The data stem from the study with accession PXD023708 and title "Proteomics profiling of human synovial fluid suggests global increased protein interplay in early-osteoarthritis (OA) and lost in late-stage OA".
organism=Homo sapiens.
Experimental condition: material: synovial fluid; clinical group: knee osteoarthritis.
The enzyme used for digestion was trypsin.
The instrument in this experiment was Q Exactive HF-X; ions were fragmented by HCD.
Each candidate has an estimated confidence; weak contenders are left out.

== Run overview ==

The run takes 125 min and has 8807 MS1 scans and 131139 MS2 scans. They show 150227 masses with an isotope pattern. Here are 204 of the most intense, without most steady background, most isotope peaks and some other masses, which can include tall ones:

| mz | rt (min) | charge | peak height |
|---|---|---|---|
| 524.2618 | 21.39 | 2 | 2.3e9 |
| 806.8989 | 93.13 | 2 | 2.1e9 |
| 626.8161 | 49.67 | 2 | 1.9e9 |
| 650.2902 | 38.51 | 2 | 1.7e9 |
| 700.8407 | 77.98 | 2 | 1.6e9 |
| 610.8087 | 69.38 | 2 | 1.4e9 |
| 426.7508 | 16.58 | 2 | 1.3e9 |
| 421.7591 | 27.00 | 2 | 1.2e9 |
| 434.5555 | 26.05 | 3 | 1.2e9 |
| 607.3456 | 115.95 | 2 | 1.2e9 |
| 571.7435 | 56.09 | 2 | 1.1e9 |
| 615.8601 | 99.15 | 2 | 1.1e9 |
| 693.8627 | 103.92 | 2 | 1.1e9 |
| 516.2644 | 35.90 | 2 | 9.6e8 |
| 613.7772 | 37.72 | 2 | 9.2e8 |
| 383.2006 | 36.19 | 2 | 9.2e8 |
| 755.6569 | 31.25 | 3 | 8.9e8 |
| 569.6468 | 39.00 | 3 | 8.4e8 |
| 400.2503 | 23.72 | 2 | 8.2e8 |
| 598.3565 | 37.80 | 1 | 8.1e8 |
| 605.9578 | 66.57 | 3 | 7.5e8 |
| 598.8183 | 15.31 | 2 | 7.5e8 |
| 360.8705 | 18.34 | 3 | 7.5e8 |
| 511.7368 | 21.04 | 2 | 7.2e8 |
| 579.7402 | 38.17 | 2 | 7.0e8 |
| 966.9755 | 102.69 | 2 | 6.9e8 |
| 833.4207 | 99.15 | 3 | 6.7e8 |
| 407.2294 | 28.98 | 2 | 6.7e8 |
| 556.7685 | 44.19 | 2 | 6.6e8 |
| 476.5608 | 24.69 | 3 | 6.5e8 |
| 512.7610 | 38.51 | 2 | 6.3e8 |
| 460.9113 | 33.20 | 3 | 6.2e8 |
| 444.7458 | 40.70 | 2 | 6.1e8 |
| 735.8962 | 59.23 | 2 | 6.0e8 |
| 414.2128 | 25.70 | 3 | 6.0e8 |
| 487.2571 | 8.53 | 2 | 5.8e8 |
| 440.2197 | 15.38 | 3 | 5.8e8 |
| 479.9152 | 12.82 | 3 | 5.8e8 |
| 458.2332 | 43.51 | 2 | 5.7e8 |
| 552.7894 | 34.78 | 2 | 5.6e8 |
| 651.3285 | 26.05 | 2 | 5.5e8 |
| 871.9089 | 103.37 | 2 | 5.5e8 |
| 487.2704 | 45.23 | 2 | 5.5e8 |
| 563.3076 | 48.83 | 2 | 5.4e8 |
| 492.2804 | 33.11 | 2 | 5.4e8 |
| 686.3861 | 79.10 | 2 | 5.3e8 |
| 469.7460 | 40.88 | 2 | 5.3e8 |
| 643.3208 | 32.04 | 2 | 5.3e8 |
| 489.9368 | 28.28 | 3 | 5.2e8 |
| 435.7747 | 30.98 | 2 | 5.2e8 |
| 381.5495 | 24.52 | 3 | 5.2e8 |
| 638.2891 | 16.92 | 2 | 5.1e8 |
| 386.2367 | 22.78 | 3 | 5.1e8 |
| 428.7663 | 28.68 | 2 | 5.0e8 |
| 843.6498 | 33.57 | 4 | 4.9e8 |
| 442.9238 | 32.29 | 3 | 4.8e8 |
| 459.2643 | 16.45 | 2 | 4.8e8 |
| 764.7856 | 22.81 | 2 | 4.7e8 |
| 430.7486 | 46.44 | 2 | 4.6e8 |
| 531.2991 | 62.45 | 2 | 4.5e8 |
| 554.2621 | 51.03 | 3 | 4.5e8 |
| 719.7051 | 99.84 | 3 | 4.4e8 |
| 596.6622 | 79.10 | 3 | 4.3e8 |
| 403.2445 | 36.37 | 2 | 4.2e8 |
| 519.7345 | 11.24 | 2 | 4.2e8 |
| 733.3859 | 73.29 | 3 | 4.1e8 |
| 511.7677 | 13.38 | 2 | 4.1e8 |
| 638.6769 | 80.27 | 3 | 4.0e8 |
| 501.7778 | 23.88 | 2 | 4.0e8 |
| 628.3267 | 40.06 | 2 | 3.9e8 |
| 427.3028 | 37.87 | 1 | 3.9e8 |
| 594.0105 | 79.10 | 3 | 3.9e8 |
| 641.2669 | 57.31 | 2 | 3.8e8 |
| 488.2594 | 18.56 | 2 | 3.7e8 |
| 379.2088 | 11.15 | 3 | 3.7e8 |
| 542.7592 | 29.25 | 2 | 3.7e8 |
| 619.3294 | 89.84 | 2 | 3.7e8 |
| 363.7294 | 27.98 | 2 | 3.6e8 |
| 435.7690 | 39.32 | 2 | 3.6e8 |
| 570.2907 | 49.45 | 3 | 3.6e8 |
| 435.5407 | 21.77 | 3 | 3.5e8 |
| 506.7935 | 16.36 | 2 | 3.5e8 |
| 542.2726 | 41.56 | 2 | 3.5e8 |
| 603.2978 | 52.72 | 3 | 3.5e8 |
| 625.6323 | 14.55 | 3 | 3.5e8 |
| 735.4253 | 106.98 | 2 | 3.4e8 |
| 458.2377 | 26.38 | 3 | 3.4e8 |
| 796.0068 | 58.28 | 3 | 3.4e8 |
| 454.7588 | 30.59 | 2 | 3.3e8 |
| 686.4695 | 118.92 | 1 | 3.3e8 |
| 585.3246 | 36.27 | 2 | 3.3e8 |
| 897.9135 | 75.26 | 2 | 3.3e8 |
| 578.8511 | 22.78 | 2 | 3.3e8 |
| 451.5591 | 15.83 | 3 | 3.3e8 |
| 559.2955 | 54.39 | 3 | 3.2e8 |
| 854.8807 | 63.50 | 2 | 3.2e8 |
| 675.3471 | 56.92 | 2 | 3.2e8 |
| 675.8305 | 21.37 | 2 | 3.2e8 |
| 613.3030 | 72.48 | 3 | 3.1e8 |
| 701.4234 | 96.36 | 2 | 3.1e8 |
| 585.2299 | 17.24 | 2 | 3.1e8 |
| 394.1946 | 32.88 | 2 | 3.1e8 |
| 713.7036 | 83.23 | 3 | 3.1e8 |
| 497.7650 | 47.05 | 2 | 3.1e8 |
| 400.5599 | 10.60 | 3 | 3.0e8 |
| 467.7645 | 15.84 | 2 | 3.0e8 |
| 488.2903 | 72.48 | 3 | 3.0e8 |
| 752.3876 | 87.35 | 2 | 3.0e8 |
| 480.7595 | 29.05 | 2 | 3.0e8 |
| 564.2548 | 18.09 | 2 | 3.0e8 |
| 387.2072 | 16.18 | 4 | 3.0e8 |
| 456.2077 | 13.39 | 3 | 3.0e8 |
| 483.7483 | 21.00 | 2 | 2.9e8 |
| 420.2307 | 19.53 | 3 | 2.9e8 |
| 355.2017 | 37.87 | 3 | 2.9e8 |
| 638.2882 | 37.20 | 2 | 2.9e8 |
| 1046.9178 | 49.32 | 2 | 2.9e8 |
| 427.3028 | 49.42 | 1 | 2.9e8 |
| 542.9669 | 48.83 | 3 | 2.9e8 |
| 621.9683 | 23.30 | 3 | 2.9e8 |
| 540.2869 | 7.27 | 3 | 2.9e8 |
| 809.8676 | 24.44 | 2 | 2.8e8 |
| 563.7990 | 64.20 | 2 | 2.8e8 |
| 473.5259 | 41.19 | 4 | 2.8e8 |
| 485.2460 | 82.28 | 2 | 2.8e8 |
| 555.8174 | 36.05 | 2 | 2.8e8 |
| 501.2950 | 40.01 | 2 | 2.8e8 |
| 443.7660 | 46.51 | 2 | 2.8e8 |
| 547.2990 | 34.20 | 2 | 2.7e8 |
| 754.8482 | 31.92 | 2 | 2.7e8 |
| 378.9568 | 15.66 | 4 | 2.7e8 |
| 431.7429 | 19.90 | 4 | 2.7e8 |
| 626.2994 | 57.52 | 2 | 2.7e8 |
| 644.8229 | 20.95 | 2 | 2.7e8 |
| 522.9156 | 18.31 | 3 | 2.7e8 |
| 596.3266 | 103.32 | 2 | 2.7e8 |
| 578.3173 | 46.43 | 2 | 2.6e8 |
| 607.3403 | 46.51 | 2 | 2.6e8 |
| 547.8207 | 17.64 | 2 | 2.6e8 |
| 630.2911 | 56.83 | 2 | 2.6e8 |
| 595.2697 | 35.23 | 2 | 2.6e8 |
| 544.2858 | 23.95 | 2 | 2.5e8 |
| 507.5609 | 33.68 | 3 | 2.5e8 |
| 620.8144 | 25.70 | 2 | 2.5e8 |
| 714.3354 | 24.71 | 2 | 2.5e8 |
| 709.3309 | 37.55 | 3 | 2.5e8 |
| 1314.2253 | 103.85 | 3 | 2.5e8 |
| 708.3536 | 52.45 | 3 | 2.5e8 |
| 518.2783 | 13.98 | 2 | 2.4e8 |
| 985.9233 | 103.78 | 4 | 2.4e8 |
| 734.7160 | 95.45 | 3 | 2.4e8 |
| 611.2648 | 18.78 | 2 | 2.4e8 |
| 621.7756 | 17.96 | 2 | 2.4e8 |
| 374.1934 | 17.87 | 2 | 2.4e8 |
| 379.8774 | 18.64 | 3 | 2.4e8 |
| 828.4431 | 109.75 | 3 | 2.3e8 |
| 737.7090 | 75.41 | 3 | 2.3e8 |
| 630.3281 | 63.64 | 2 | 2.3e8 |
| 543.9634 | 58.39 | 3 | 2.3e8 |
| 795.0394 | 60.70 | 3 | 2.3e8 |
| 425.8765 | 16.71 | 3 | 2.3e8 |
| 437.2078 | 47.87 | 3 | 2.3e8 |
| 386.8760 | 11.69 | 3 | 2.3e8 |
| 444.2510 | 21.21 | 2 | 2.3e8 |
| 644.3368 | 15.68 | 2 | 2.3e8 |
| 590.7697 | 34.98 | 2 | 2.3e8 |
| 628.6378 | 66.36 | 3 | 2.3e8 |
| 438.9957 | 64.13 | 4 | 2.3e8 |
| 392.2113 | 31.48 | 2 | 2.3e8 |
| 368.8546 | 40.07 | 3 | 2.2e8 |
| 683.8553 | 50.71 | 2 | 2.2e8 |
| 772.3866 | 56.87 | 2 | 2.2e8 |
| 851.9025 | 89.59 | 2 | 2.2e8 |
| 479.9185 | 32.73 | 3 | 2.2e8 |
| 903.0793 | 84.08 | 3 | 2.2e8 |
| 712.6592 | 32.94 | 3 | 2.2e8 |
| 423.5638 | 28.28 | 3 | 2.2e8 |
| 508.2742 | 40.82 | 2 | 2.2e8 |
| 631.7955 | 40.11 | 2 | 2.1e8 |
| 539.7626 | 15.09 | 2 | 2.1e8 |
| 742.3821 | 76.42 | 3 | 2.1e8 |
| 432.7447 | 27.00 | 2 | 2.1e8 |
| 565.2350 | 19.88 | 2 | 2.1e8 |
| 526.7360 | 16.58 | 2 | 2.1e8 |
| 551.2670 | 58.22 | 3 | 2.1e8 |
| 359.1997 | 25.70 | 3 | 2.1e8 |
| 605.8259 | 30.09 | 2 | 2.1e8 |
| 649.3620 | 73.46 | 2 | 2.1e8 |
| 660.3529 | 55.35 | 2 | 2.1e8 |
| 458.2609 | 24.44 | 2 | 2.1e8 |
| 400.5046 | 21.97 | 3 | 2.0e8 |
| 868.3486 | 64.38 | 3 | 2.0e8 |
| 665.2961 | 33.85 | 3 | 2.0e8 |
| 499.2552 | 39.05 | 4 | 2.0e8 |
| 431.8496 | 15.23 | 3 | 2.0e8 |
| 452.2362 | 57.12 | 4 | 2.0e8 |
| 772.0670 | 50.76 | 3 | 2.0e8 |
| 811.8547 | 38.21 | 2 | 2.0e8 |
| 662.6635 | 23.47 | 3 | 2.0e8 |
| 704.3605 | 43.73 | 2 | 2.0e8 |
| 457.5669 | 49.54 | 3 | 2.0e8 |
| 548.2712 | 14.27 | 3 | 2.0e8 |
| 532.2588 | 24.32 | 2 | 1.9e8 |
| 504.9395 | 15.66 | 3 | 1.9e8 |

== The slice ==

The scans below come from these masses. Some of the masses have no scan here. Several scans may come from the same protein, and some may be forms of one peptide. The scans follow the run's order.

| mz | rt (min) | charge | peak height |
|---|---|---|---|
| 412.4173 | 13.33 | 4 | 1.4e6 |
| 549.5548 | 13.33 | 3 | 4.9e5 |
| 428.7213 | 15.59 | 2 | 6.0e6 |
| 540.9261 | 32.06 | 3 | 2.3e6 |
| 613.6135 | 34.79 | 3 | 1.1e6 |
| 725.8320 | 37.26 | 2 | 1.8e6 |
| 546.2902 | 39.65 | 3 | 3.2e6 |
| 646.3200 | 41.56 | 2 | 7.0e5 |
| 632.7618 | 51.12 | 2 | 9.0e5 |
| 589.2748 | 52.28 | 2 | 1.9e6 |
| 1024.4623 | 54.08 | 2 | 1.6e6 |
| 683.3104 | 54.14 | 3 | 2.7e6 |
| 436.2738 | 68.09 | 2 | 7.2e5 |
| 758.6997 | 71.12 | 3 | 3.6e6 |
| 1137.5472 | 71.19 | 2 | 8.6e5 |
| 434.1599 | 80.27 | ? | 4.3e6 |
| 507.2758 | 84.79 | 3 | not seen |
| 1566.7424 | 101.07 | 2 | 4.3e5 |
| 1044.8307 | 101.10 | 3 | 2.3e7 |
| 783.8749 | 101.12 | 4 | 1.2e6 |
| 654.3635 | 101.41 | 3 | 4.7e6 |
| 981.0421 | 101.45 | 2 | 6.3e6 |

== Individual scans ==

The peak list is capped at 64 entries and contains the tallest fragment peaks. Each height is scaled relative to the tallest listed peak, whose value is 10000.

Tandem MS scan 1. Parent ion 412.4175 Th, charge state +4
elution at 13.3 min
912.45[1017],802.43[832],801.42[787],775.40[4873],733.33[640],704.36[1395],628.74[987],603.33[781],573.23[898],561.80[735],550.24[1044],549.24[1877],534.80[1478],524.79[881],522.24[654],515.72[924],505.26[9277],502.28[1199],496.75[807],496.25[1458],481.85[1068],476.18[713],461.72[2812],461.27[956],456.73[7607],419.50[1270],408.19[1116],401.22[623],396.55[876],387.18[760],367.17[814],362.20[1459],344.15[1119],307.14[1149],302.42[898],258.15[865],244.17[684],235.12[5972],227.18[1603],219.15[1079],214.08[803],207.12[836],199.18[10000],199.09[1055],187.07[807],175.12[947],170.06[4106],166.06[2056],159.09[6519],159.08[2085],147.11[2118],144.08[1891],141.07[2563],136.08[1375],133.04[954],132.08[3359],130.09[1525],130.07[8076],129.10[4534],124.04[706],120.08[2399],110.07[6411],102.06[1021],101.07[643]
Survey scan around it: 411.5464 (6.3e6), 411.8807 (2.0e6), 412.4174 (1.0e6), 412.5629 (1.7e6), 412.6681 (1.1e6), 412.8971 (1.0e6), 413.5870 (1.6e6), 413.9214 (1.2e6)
Explained peaks:
147.11 → y(1)
307.14 → y(2)
408.19 → y(3)
733.33 → y(6)
367.17 → y(6) 2+
515.72 → y(8) 2+
344.15 → y(8) 3+
573.23 → y(9) 2+
129.10 → y(1)-H2O
130.09 → y(1)-NH3
628.74 → y(10)-H2O 2+
102.06 → imm(E)
110.07 → imm(H)
133.04 → imm(C(cam))
159.09 → imm(W)
Match: WWEDC[Carbamidomethyl]HTSHTC[Carbamidomethyl]K
Match confidence: 99%
Other contenders: nothing close
Protein: Folate receptor beta (FOLR2, P14207)
Likely co-fragmented peptide: LLPHANEVSQK/3 at m/z 412.56, with b(2) 227.18, y(3) 362.20, y(4) 461.27, y(6) 704.36, y(7) 775.40, y(8) 912.45

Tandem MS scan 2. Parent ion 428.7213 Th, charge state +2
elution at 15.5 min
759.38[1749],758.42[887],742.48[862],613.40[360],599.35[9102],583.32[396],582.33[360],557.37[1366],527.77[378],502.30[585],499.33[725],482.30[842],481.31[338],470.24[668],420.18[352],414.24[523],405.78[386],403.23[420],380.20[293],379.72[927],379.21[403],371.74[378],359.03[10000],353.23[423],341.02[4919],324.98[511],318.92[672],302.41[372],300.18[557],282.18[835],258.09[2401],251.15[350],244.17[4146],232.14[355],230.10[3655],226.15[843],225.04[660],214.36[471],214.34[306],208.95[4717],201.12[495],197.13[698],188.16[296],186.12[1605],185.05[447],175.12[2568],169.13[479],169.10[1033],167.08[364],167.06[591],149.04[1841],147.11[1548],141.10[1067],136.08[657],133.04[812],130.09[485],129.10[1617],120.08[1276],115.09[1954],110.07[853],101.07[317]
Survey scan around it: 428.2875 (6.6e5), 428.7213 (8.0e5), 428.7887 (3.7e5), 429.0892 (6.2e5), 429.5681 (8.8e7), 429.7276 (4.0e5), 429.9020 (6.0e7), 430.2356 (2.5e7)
Explained peaks:
175.12 → y(1)
403.23 → y(3)
502.30 → y(4)
599.35 → y(5)
300.18 → y(5) 2+
759.38 → y(6)
380.20 → y(6) 2+
258.09 → b(2)
582.33 → y(5)-NH3
230.10 → a(2)
470.24 → internal-C[Carbamidomethyl]PVL
133.04 → imm(C(cam))
Match: PC[Carbamidomethyl]PVLDR
Match confidence: 95%
Other contenders: nothing close
Protein: Complement C4-A (C4A, P0C0L4)

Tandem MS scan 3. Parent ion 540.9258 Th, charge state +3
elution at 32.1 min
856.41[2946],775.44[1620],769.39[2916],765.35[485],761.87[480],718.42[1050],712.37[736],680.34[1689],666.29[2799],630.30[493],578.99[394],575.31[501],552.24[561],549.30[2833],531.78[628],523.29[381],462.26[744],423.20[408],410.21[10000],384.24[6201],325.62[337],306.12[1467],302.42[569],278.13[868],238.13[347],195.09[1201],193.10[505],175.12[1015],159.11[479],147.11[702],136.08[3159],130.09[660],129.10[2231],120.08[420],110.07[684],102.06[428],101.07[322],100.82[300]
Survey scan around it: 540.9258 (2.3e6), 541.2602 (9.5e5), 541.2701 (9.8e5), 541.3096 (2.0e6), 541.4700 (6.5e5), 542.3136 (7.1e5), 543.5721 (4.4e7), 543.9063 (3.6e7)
Explained peaks:
175.12 → y(1)
462.26 → y(4)
549.30 → y(5)
712.37 → y(6)
769.39 → y(7)
856.41 → y(8)
195.09 → b(2)
423.20 → b(4)
552.24 → b(5)
666.29 → b(6)
765.35 → b(7)
102.06 → imm(E)
110.07 → imm(H)
136.08 → imm(Y)
Match: GHLDENVSGYSSSLR
Match confidence: 99%
Other contenders: nothing close
Protein: Hepatocyte growth factor activator serine protease (HGFAC, Q04756)

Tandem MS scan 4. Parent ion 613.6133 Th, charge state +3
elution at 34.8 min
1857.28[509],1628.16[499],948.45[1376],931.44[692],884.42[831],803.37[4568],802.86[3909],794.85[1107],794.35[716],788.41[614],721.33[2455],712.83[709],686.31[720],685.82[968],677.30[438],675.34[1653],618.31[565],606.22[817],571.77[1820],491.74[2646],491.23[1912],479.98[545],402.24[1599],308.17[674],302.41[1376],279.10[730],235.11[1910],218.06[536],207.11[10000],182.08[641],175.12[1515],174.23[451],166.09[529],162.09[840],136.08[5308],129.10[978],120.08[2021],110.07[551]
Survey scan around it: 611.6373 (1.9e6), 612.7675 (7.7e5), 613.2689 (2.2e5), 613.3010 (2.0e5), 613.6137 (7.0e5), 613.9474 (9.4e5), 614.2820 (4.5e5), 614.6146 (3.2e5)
Explained peaks:
175.12 → y(1)
402.24 → y(3)
618.31 → y(5)
675.34 → y(6)
788.41 → y(7)
948.45 → y(8)
571.77 → y(9) 2+
685.82 → y(11) 2+
721.33 → y(12) 2+
802.86 → y(13) 2+
235.11 → b(2)
931.44 → y(8)-NH3
677.30 → y(11)-NH3 2+
712.83 → y(12)-NH3 2+
794.35 → y(13)-NH3 2+
207.11 → a(2)
110.07 → imm(H)
120.08 → imm(F)
136.08 → imm(Y)
794.85 → y(13)-NH3 2+ isotope
803.37 → y(13) 2+ isotope
Match: SFYANNH[Carbamidomethyl]C[Carbamidomethyl]IGTDLNR
Match confidence: 90%
Other contenders: nothing close
Protein: Carboxypeptidase B2 (CPB2, Q96IY4)

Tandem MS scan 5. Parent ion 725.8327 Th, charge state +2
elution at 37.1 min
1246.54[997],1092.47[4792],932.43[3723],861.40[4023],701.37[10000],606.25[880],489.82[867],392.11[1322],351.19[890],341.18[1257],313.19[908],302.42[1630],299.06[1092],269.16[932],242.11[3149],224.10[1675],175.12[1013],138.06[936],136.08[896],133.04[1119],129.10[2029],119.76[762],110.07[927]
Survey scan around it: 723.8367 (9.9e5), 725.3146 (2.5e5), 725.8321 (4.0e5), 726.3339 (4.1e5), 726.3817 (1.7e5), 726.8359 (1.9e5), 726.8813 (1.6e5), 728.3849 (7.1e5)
Explained peaks:
175.12 → y(1)
701.37 → y(7)
351.19 → y(7) 2+
861.40 → y(8)
932.43 → y(9)
1092.47 → y(10)
242.11 → b(3)-H2O
341.18 → b(4)-H2O
392.11 → internal-C[Carbamidomethyl]AC[Carbamidomethyl]
133.04 → imm(C(cam))
Match: GTTVC[Carbamidomethyl]AC[Carbamidomethyl]PPGFAGR
Match confidence: 90%
Other contenders: nothing close
Protein: Hepatocyte growth factor activator serine protease (HGFAC, Q04756)

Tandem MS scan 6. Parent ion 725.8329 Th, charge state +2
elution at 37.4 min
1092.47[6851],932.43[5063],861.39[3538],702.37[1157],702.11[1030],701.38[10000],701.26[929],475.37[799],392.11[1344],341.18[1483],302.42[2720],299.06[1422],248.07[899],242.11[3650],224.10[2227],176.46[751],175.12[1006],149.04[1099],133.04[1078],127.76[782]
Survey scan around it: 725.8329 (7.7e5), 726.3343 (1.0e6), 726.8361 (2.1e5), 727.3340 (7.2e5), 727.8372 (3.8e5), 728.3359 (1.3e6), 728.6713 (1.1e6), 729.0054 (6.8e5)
Same precursor as scan 5 and at about the same time. Shared peaks include scan 5's y(1), y(7), y(8), y(9) and y(10).
Explained peaks:
175.12 → y(1)
701.38 → y(7)
861.39 → y(8)
932.43 → y(9)
1092.47 → y(10)
242.11 → b(3)-H2O
341.18 → b(4)-H2O
133.04 → imm(C(cam))
Match: GTTVC[Carbamidomethyl]AC[Carbamidomethyl]PPGFAGR
Match confidence: 90%
Other contenders: nothing close
Protein: Hepatocyte growth factor activator serine protease (HGFAC, Q04756)

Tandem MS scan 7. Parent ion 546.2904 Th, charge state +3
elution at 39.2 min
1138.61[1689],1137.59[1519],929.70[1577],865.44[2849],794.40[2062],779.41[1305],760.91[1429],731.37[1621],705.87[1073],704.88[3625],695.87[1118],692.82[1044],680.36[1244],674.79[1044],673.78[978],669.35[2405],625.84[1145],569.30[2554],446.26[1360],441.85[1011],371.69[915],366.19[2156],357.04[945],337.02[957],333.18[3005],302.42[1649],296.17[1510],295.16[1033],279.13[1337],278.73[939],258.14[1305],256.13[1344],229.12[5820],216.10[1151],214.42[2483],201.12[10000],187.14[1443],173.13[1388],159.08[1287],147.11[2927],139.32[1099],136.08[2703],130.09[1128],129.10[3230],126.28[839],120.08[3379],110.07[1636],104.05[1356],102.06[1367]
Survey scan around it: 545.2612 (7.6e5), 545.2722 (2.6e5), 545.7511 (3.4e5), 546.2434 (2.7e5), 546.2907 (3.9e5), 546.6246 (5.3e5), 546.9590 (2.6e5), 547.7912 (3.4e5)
Explained peaks:
147.11 → y(1)
333.18 → y(3)
446.26 → y(4)
680.36 → y(6)
794.40 → y(7)
865.44 → y(8)
1137.59 → y(10)
569.30 → y(10) 2+
625.84 → y(11) 2+
669.35 → y(12) 2+
704.88 → y(13) 2+
229.12 → b(2)
129.10 → y(1)-H2O
130.09 → y(1)-NH3
258.14 → y(2)-H2O
695.87 → y(13)-H2O 2+
201.12 → a(2)
159.08 → internal-AS
102.06 → imm(E)
120.08 → imm(F)
Match: VEASISK[Carbamidomethyl]ANSFLGEK
Match confidence: 75%
Other contenders: nothing close
Protein: Complement C4-A (C4A, P0C0L4), if the peptide is right

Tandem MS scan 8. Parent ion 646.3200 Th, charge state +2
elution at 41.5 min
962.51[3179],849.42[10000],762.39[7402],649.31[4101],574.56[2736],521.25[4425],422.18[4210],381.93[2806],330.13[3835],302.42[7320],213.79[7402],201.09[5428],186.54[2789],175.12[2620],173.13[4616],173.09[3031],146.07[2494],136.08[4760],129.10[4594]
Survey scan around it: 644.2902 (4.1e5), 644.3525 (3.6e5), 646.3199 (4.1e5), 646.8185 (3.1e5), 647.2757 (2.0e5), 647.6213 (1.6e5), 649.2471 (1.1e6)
Explained peaks:
175.12 → y(1)
422.18 → y(3)
521.25 → y(4)
649.31 → y(5)
762.39 → y(6)
849.42 → y(7)
962.51 → y(8)
201.09 → b(2)
330.13 → b(3)
173.09 → a(2)
Match: AEELSIQVSC[Carbamidomethyl]R
Match confidence: 99%
Other contenders: nothing close
Protein: Lymphatic vessel endothelial hyaluronic acid receptor 1 (LYVE1, Q9Y5Y7)

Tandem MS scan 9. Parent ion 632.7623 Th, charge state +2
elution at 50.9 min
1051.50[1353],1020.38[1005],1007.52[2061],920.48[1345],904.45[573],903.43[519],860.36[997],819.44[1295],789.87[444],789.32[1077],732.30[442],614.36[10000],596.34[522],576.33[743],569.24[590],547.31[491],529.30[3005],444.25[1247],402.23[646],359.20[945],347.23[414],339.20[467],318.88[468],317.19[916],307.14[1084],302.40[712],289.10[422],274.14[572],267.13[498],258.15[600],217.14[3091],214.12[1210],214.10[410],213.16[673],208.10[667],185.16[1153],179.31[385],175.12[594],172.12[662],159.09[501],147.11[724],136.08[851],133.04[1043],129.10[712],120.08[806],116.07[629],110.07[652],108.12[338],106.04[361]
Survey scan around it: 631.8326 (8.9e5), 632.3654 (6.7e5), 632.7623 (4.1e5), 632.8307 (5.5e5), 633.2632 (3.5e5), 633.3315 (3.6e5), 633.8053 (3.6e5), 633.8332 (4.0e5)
Explained peaks:
147.11 → y(1)
307.14 → y(2)
569.24 → y(4)
732.30 → y(5)
789.32 → y(6)
860.36 → y(7)
1020.38 → y(8)
129.10 → y(1)-H2O
217.14 → a(2)
289.10 → internal-C[Carbamidomethyl]AG
120.08 → imm(F)
133.04 → imm(C(cam))
136.08 → imm(Y)
Match: MLC[Carbamidomethyl]AGYFDC[Carbamidomethyl]K
Match confidence: 95%
Other contenders: nothing close
Protein: Hepatocyte growth factor activator serine protease (HGFAC, Q04756)

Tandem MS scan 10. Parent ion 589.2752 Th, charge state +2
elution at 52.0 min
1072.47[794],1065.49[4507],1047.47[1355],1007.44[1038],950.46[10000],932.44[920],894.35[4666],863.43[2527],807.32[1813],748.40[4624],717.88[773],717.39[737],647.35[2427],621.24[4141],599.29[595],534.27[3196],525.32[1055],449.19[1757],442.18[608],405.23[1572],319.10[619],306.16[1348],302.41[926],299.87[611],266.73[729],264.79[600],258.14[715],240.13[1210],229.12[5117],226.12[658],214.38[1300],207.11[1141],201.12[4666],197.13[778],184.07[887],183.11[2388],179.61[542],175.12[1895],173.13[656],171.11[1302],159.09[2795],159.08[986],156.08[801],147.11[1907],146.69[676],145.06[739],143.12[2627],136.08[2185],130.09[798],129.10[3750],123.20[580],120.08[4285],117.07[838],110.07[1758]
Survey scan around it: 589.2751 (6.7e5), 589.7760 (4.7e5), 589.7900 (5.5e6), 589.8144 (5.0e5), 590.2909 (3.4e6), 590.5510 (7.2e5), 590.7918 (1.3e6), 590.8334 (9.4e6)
Explained peaks:
175.12 → y(1)
449.19 → y(4)
621.24 → y(6)
807.32 → y(7)
894.35 → y(8)
1007.44 → y(9)
171.11 → b(2)
143.12 → a(2)
159.09 → imm(W)
Match: GIISWGDGC[Carbamidomethyl]GR
Match confidence: 99%
Other contenders: nothing close
Protein: Hepatocyte growth factor activator serine protease (HGFAC, Q04756)

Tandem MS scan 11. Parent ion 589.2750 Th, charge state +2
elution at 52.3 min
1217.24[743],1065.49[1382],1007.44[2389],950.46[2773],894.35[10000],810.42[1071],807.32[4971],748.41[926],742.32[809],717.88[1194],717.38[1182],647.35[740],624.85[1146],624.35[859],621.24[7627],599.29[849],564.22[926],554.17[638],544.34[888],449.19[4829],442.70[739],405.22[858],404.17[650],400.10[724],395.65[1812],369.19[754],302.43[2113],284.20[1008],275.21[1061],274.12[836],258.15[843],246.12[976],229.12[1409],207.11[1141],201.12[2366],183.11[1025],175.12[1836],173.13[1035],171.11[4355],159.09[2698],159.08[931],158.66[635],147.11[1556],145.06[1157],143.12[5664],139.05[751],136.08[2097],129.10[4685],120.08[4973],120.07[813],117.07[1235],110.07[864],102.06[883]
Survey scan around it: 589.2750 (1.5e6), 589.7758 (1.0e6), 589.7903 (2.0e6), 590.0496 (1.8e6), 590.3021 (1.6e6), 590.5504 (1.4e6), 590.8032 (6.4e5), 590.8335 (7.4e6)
The same precursor as scan 10 and at about the same time. The peaks in common include that scan's b(2), y(1), y(4), y(6), y(7), y(8) and y(9).
Explained peaks:
175.12 → y(1)
449.19 → y(4)
564.22 → y(5)
621.24 → y(6)
807.32 → y(7)
404.17 → y(7) 2+
894.35 → y(8)
1007.44 → y(9)
171.11 → b(2)
284.20 → b(3)
395.65 → y(7)-NH3 2+
143.12 → a(2)
173.13 → internal-IS-CO
183.11 → internal-IS-H2O
201.12 → internal-IS
246.12 → internal-SW-CO
274.12 → internal-SW
159.09 → imm(W)
Match: GIISWGDGC[Carbamidomethyl]GR
Match confidence: 99%
Other contenders: nothing close
Protein: Hepatocyte growth factor activator serine protease (HGFAC, Q04756)

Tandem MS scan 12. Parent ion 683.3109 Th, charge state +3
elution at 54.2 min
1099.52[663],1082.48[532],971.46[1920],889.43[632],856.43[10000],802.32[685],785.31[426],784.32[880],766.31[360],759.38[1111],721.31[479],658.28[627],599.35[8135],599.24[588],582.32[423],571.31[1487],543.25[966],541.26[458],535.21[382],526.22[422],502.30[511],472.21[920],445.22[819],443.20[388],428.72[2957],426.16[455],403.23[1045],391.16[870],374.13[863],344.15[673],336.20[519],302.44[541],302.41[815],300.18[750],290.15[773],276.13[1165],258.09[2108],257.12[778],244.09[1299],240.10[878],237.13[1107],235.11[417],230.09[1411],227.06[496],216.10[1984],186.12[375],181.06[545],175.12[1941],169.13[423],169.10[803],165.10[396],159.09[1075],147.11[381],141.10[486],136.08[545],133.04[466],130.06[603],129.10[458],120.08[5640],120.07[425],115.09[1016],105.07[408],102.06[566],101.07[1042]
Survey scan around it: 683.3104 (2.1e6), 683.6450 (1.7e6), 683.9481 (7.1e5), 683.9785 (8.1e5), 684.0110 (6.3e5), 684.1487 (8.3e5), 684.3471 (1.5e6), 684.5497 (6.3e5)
Compared with scan 2, this peptide measures about 1191.48 Da heavier. Shared peaks include that scan's y(1), y(3), y(4), y(5), y(5) 2+ and y(6).
Explained peaks:
175.12 → y(1)
290.15 → y(2)
403.23 → y(3)
502.30 → y(4)
599.35 → y(5)
300.18 → y(5) 2+
759.38 → y(6)
856.43 → y(7)
428.72 → y(7) 2+
971.46 → y(8)
1099.52 → y(9)
216.10 → b(2)
344.15 → b(3)
472.21 → b(4)
543.25 → b(5)
658.28 → b(6)
802.32 → b(8)
582.32 → y(5)-NH3
1082.48 → y(9)-NH3
541.26 → y(9)-H2O 2+
526.22 → b(5)-NH3
784.32 → b(8)-H2O
785.31 → b(8)-NH3
230.09 → internal-PC[Carbamidomethyl]-CO
235.11 → internal-SF
244.09 → internal-QD
257.12 → internal-QQ
258.09 → internal-PC[Carbamidomethyl]
276.13 → internal-FQ
391.16 → internal-FQD
101.07 → imm(Q)
120.08 → imm(F)
133.04 → imm(C(cam))
Match: SQQQADGSFQDPC[Carbamidomethyl]PVLDR
Match confidence: 99%
Other contenders: nothing close
Protein: Complement C4-A (C4A, P0C0L4)

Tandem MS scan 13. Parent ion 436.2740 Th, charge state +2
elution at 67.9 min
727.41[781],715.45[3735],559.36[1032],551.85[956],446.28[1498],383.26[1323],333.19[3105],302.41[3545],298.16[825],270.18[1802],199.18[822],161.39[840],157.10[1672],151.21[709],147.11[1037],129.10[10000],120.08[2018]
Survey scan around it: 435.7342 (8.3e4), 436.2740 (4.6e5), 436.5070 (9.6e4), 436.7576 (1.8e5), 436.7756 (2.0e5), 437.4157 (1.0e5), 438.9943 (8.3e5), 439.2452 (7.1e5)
Explained peaks:
147.11 → y(1)
333.19 → y(2)
446.28 → y(3)
559.36 → y(4)
715.45 → y(6)
157.10 → b(2)
129.10 → a(2)
270.18 → internal-GVL
383.26 → internal-GVLI
Match: GVGVLIWK
Match confidence: 99%
Other contenders: nothing close
Protein: Lymphatic vessel endothelial hyaluronic acid receptor 1 (LYVE1, Q9Y5Y7)

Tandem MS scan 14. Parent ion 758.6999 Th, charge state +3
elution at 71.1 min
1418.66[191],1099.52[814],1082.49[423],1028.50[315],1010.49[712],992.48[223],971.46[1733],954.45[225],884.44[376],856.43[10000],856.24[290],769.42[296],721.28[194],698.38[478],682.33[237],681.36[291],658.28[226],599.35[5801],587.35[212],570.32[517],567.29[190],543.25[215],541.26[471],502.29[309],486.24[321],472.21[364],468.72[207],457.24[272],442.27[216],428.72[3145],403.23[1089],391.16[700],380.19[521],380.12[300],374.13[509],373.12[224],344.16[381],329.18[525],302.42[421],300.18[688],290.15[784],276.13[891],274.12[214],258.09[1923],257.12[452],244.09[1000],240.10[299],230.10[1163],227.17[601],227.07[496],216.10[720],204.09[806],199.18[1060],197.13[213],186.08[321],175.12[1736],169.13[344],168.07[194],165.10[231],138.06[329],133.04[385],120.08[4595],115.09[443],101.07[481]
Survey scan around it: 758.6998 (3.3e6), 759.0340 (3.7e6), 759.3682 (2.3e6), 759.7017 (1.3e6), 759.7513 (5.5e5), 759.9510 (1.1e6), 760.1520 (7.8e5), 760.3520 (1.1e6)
Against scan 12, the neutral mass is about 226.17 Da heavier. Shared peaks include that scan's y(3), y(4), y(5), y(5) 2+, y(7), y(7) 2+, y(8) and y(9). Shifted by that mass: scan 12's b(2) to 442.27 (b(4) here), b(3) to 570.32 (b(5) here), b(4) to 698.38 (b(6) here), b(5) to 769.42 (b(7) here), b(6) to 884.44 (b(8) here).
Explained peaks:
175.12 → y(1)
290.15 → y(2)
403.23 → y(3)
502.29 → y(4)
599.35 → y(5)
300.18 → y(5) 2+
380.19 → y(6) 2+
856.43 → y(7)
428.72 → y(7) 2+
971.46 → y(8)
486.24 → y(8) 2+
1099.52 → y(9)
227.17 → b(2)
442.27 → b(4)
570.32 → b(5)
698.38 → b(6)
769.42 → b(7)
884.44 → b(8)
1028.50 → b(10)
1418.66 → b(13)
1082.49 → y(9)-NH3
541.26 → y(9)-H2O 2+
681.36 → b(6)-NH3
1010.49 → b(10)-H2O
199.18 → a(2)
169.13 → internal-PV-CO
197.13 → internal-PV
216.10 → internal-SQ
230.10 → internal-PC[Carbamidomethyl]-CO
244.09 → internal-QD
257.12 → internal-QQ
258.09 → internal-PC[Carbamidomethyl]
276.13 → internal-FQ
329.18 → internal-LSQ
344.16 → internal-SQQ
373.12 → internal-DPC[Carbamidomethyl]
391.16 → internal-FQD
457.24 → internal-LSQQ
472.21 → internal-SQQQ
682.33 → internal-PC[Carbamidomethyl]PVLD
101.07 → imm(Q)
120.08 → imm(F)
133.04 → imm(C(cam))
Match: LLSQQQADGSFQDPC[Carbamidomethyl]PVLDR
Match confidence: 99%
Other contenders: nothing close
Protein: Complement C4-A (C4A, P0C0L4)

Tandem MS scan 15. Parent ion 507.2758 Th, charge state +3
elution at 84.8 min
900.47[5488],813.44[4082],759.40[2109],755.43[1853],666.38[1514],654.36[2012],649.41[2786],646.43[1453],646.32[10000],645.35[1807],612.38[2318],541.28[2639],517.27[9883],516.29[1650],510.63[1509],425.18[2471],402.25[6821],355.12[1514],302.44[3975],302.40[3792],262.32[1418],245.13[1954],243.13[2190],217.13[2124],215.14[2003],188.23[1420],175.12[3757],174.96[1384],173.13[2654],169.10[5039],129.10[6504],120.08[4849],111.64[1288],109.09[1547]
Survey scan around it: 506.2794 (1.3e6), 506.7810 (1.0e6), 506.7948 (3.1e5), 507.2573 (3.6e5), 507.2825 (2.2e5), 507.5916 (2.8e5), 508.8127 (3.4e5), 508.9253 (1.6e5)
Explained peaks:
646.32 → y(12) 2+
129.10 → y(1)-H2O
120.08 → imm(F)
Match: KVIDEQAFLSPGSK via the M+1 peak
Match confidence: 45%
Other contenders: nothing close
Protein: Transcription factor HIVEP3 (HIVEP3, Q5T1R4), if the peptide is right

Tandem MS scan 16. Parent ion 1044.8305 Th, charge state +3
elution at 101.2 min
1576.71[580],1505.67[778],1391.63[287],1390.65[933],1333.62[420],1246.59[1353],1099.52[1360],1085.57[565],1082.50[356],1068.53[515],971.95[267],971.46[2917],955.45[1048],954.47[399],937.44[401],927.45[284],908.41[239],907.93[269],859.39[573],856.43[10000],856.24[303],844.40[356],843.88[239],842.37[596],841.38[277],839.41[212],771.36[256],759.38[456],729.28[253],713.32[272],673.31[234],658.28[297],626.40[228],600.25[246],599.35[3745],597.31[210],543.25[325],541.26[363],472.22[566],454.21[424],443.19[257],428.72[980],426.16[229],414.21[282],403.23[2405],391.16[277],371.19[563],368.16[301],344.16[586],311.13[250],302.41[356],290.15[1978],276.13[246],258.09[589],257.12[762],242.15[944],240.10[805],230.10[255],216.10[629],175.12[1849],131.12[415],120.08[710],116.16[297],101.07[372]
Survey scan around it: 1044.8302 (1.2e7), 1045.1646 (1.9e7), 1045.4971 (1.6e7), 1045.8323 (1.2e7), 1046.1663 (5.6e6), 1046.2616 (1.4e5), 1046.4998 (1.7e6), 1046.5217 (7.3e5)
Compared with scan 14, the neutral mass is about 858.39 Da heavier. The peaks in common include scan 14's y(1), y(2), y(3), y(5), y(7), y(7) 2+, y(8) and y(9). Moved by the same mass: scan 14's b(2) to 1085.57 (b(9) here).
Explained peaks:
175.12 → y(1)
290.15 → y(2)
403.23 → y(3)
599.35 → y(5)
759.38 → y(6)
856.43 → y(7)
428.72 → y(7) 2+
971.46 → y(8)
1099.52 → y(9)
1246.59 → y(10)
1333.62 → y(11)
1390.65 → y(12)
1505.67 → y(13)
1576.71 → y(14)
242.15 → b(2)
371.19 → b(3)
673.31 → b(6)
859.39 → b(7)
1085.57 → b(9)
839.41 → y(7)-NH3
1082.50 → y(9)-NH3
843.88 → y(15)-H2O 2+
971.95 → y(17)-H2O 2+
541.26 → b(5)-H2O
841.38 → b(7)-H2O
842.37 → b(7)-NH3
954.47 → b(8)-H2O
955.45 → b(8)-NH3
1068.53 → b(9)-NH3
216.10 → internal-SQ
230.10 → internal-PC[Carbamidomethyl]-CO
257.12 → internal-QQ
258.09 → internal-PC[Carbamidomethyl]
276.13 → internal-FQ
344.16 → internal-SQQ
391.16 → internal-FQD
414.21 → internal-NWL
443.19 → internal-QQAD
454.21 → internal-PC[Carbamidomethyl]PV
101.07 → imm(Q)
120.08 → imm(F)
Match: LQETSNWLLSQQQADGSFQDPC[Carbamidomethyl]PVLDR
Match confidence: 99%
Other contenders: nothing close
Protein: Complement C4-A (C4A, P0C0L4)

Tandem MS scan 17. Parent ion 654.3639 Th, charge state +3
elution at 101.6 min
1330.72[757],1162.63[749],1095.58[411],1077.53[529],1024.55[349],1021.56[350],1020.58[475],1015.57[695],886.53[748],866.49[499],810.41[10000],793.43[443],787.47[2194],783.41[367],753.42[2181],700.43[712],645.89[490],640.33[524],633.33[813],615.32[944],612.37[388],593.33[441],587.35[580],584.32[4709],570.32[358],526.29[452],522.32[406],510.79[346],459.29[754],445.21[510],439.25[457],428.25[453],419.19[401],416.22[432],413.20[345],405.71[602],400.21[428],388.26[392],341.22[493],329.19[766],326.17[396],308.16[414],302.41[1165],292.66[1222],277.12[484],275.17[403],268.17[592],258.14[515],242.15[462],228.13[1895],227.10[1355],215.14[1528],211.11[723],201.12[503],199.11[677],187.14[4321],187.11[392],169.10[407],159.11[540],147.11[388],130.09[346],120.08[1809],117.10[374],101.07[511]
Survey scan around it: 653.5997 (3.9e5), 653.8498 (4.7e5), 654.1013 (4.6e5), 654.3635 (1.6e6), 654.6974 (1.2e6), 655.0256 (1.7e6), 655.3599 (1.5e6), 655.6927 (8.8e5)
Explained peaks:
329.19 → y(3)
584.32 → y(6)
292.66 → y(6) 2+
810.41 → y(8)
405.71 → y(8) 2+
1095.58 → y(11)
228.13 → b(2)
341.22 → b(3)
428.25 → b(4)
640.33 → b(6)
753.42 → b(7)
866.49 → b(8)
211.11 → b(2)-NH3
1020.58 → b(10)-H2O
1021.56 → b(10)-NH3
169.10 → internal-PA
199.11 → internal-PE-CO
201.12 → internal-LS
227.10 → internal-PE
242.15 → internal-QL
326.17 → internal-PDL
101.07 → imm(Q)
Match: VQLSPDLLATLPEPASPGR
Match confidence: 99%
Other contenders: nothing close
Protein: Hepatocyte growth factor activator serine protease (HGFAC, Q04756)
Likely co-fragmented peptide: TILGTM[Oxidation]PAFEVSLQALQK/3 at m/z 655.03, with y(1) 147.11, b(2) 215.14, y(2) 275.17, y(3) 388.26, y(4) 459.29, y(5) 587.35, b(6) 633.33, y(6) 700.43, y(7) 787.47, y(8) 886.53, b(10) 1077.53

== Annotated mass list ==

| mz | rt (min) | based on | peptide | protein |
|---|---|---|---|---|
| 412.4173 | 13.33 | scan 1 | WWEDC[Carbamidomethyl]HTSHTC[Carbamidomethyl]K | FOLR2 |
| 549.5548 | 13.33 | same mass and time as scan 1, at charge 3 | WWEDC[Carbamidomethyl]HTSHTC[Carbamidomethyl]K | FOLR2 |
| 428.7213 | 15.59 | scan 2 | PC[Carbamidomethyl]PVLDR | C4A |
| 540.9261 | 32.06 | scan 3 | GHLDENVSGYSSSLR | HGFAC |
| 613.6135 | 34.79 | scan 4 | SFYANNH[Carbamidomethyl]C[Carbamidomethyl]IGTDLNR | CPB2 |
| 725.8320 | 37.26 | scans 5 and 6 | GTTVC[Carbamidomethyl]AC[Carbamidomethyl]PPGFAGR | HGFAC |
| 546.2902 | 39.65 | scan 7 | VEASISK[Carbamidomethyl]ANSFLGEK (uncertain) | C4A, if the peptide is right |
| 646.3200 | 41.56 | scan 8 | AEELSIQVSC[Carbamidomethyl]R | LYVE1 |
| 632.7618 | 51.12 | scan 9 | MLC[Carbamidomethyl]AGYFDC[Carbamidomethyl]K | HGFAC |
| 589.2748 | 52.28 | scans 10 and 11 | GIISWGDGC[Carbamidomethyl]GR | HGFAC |
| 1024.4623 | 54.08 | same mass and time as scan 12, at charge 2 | SQQQADGSFQDPC[Carbamidomethyl]PVLDR | C4A |
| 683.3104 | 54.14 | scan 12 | SQQQADGSFQDPC[Carbamidomethyl]PVLDR | C4A |
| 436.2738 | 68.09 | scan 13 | GVGVLIWK | LYVE1 |
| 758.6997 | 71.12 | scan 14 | LLSQQQADGSFQDPC[Carbamidomethyl]PVLDR | C4A |
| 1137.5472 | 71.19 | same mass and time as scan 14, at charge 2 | LLSQQQADGSFQDPC[Carbamidomethyl]PVLDR | C4A |
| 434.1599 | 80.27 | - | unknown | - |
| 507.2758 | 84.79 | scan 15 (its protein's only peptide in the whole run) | KVIDEQAFLSPGSK via the M+1 peak (only a guess) | HIVEP3, if the peptide is right (rests on one peptide) |
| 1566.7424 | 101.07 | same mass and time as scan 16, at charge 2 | LQETSNWLLSQQQADGSFQDPC[Carbamidomethyl]PVLDR | C4A |
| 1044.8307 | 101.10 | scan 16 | LQETSNWLLSQQQADGSFQDPC[Carbamidomethyl]PVLDR | C4A |
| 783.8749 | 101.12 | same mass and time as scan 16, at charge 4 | LQETSNWLLSQQQADGSFQDPC[Carbamidomethyl]PVLDR | C4A |
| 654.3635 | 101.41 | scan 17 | VQLSPDLLATLPEPASPGR | HGFAC |
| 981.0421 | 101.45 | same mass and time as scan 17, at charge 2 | VQLSPDLLATLPEPASPGR | HGFAC |

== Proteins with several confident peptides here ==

- Scans 2, 12, 14 and 16: 4 peptides of Complement C4-A (C4A, P0C0L4). These scans cover residues 1100-1126 of its 1744 residues. Scan 7 may belong here too.
- Scans 3, 5, 6, 9, 10, 11 and 17: 5 peptides of Hepatocyte growth factor activator serine protease (HGFAC, Q04756). These scans cover residues 263-276, 373-391, 541-555, 581-590 and 614-624 of its 655 residues.
- Scans 8 and 13: 2 peptides of Lymphatic vessel endothelial hyaluronic acid receptor 1 (LYVE1, Q9Y5Y7). These scans cover residues 27-37 and 110-117 of its 322 residues.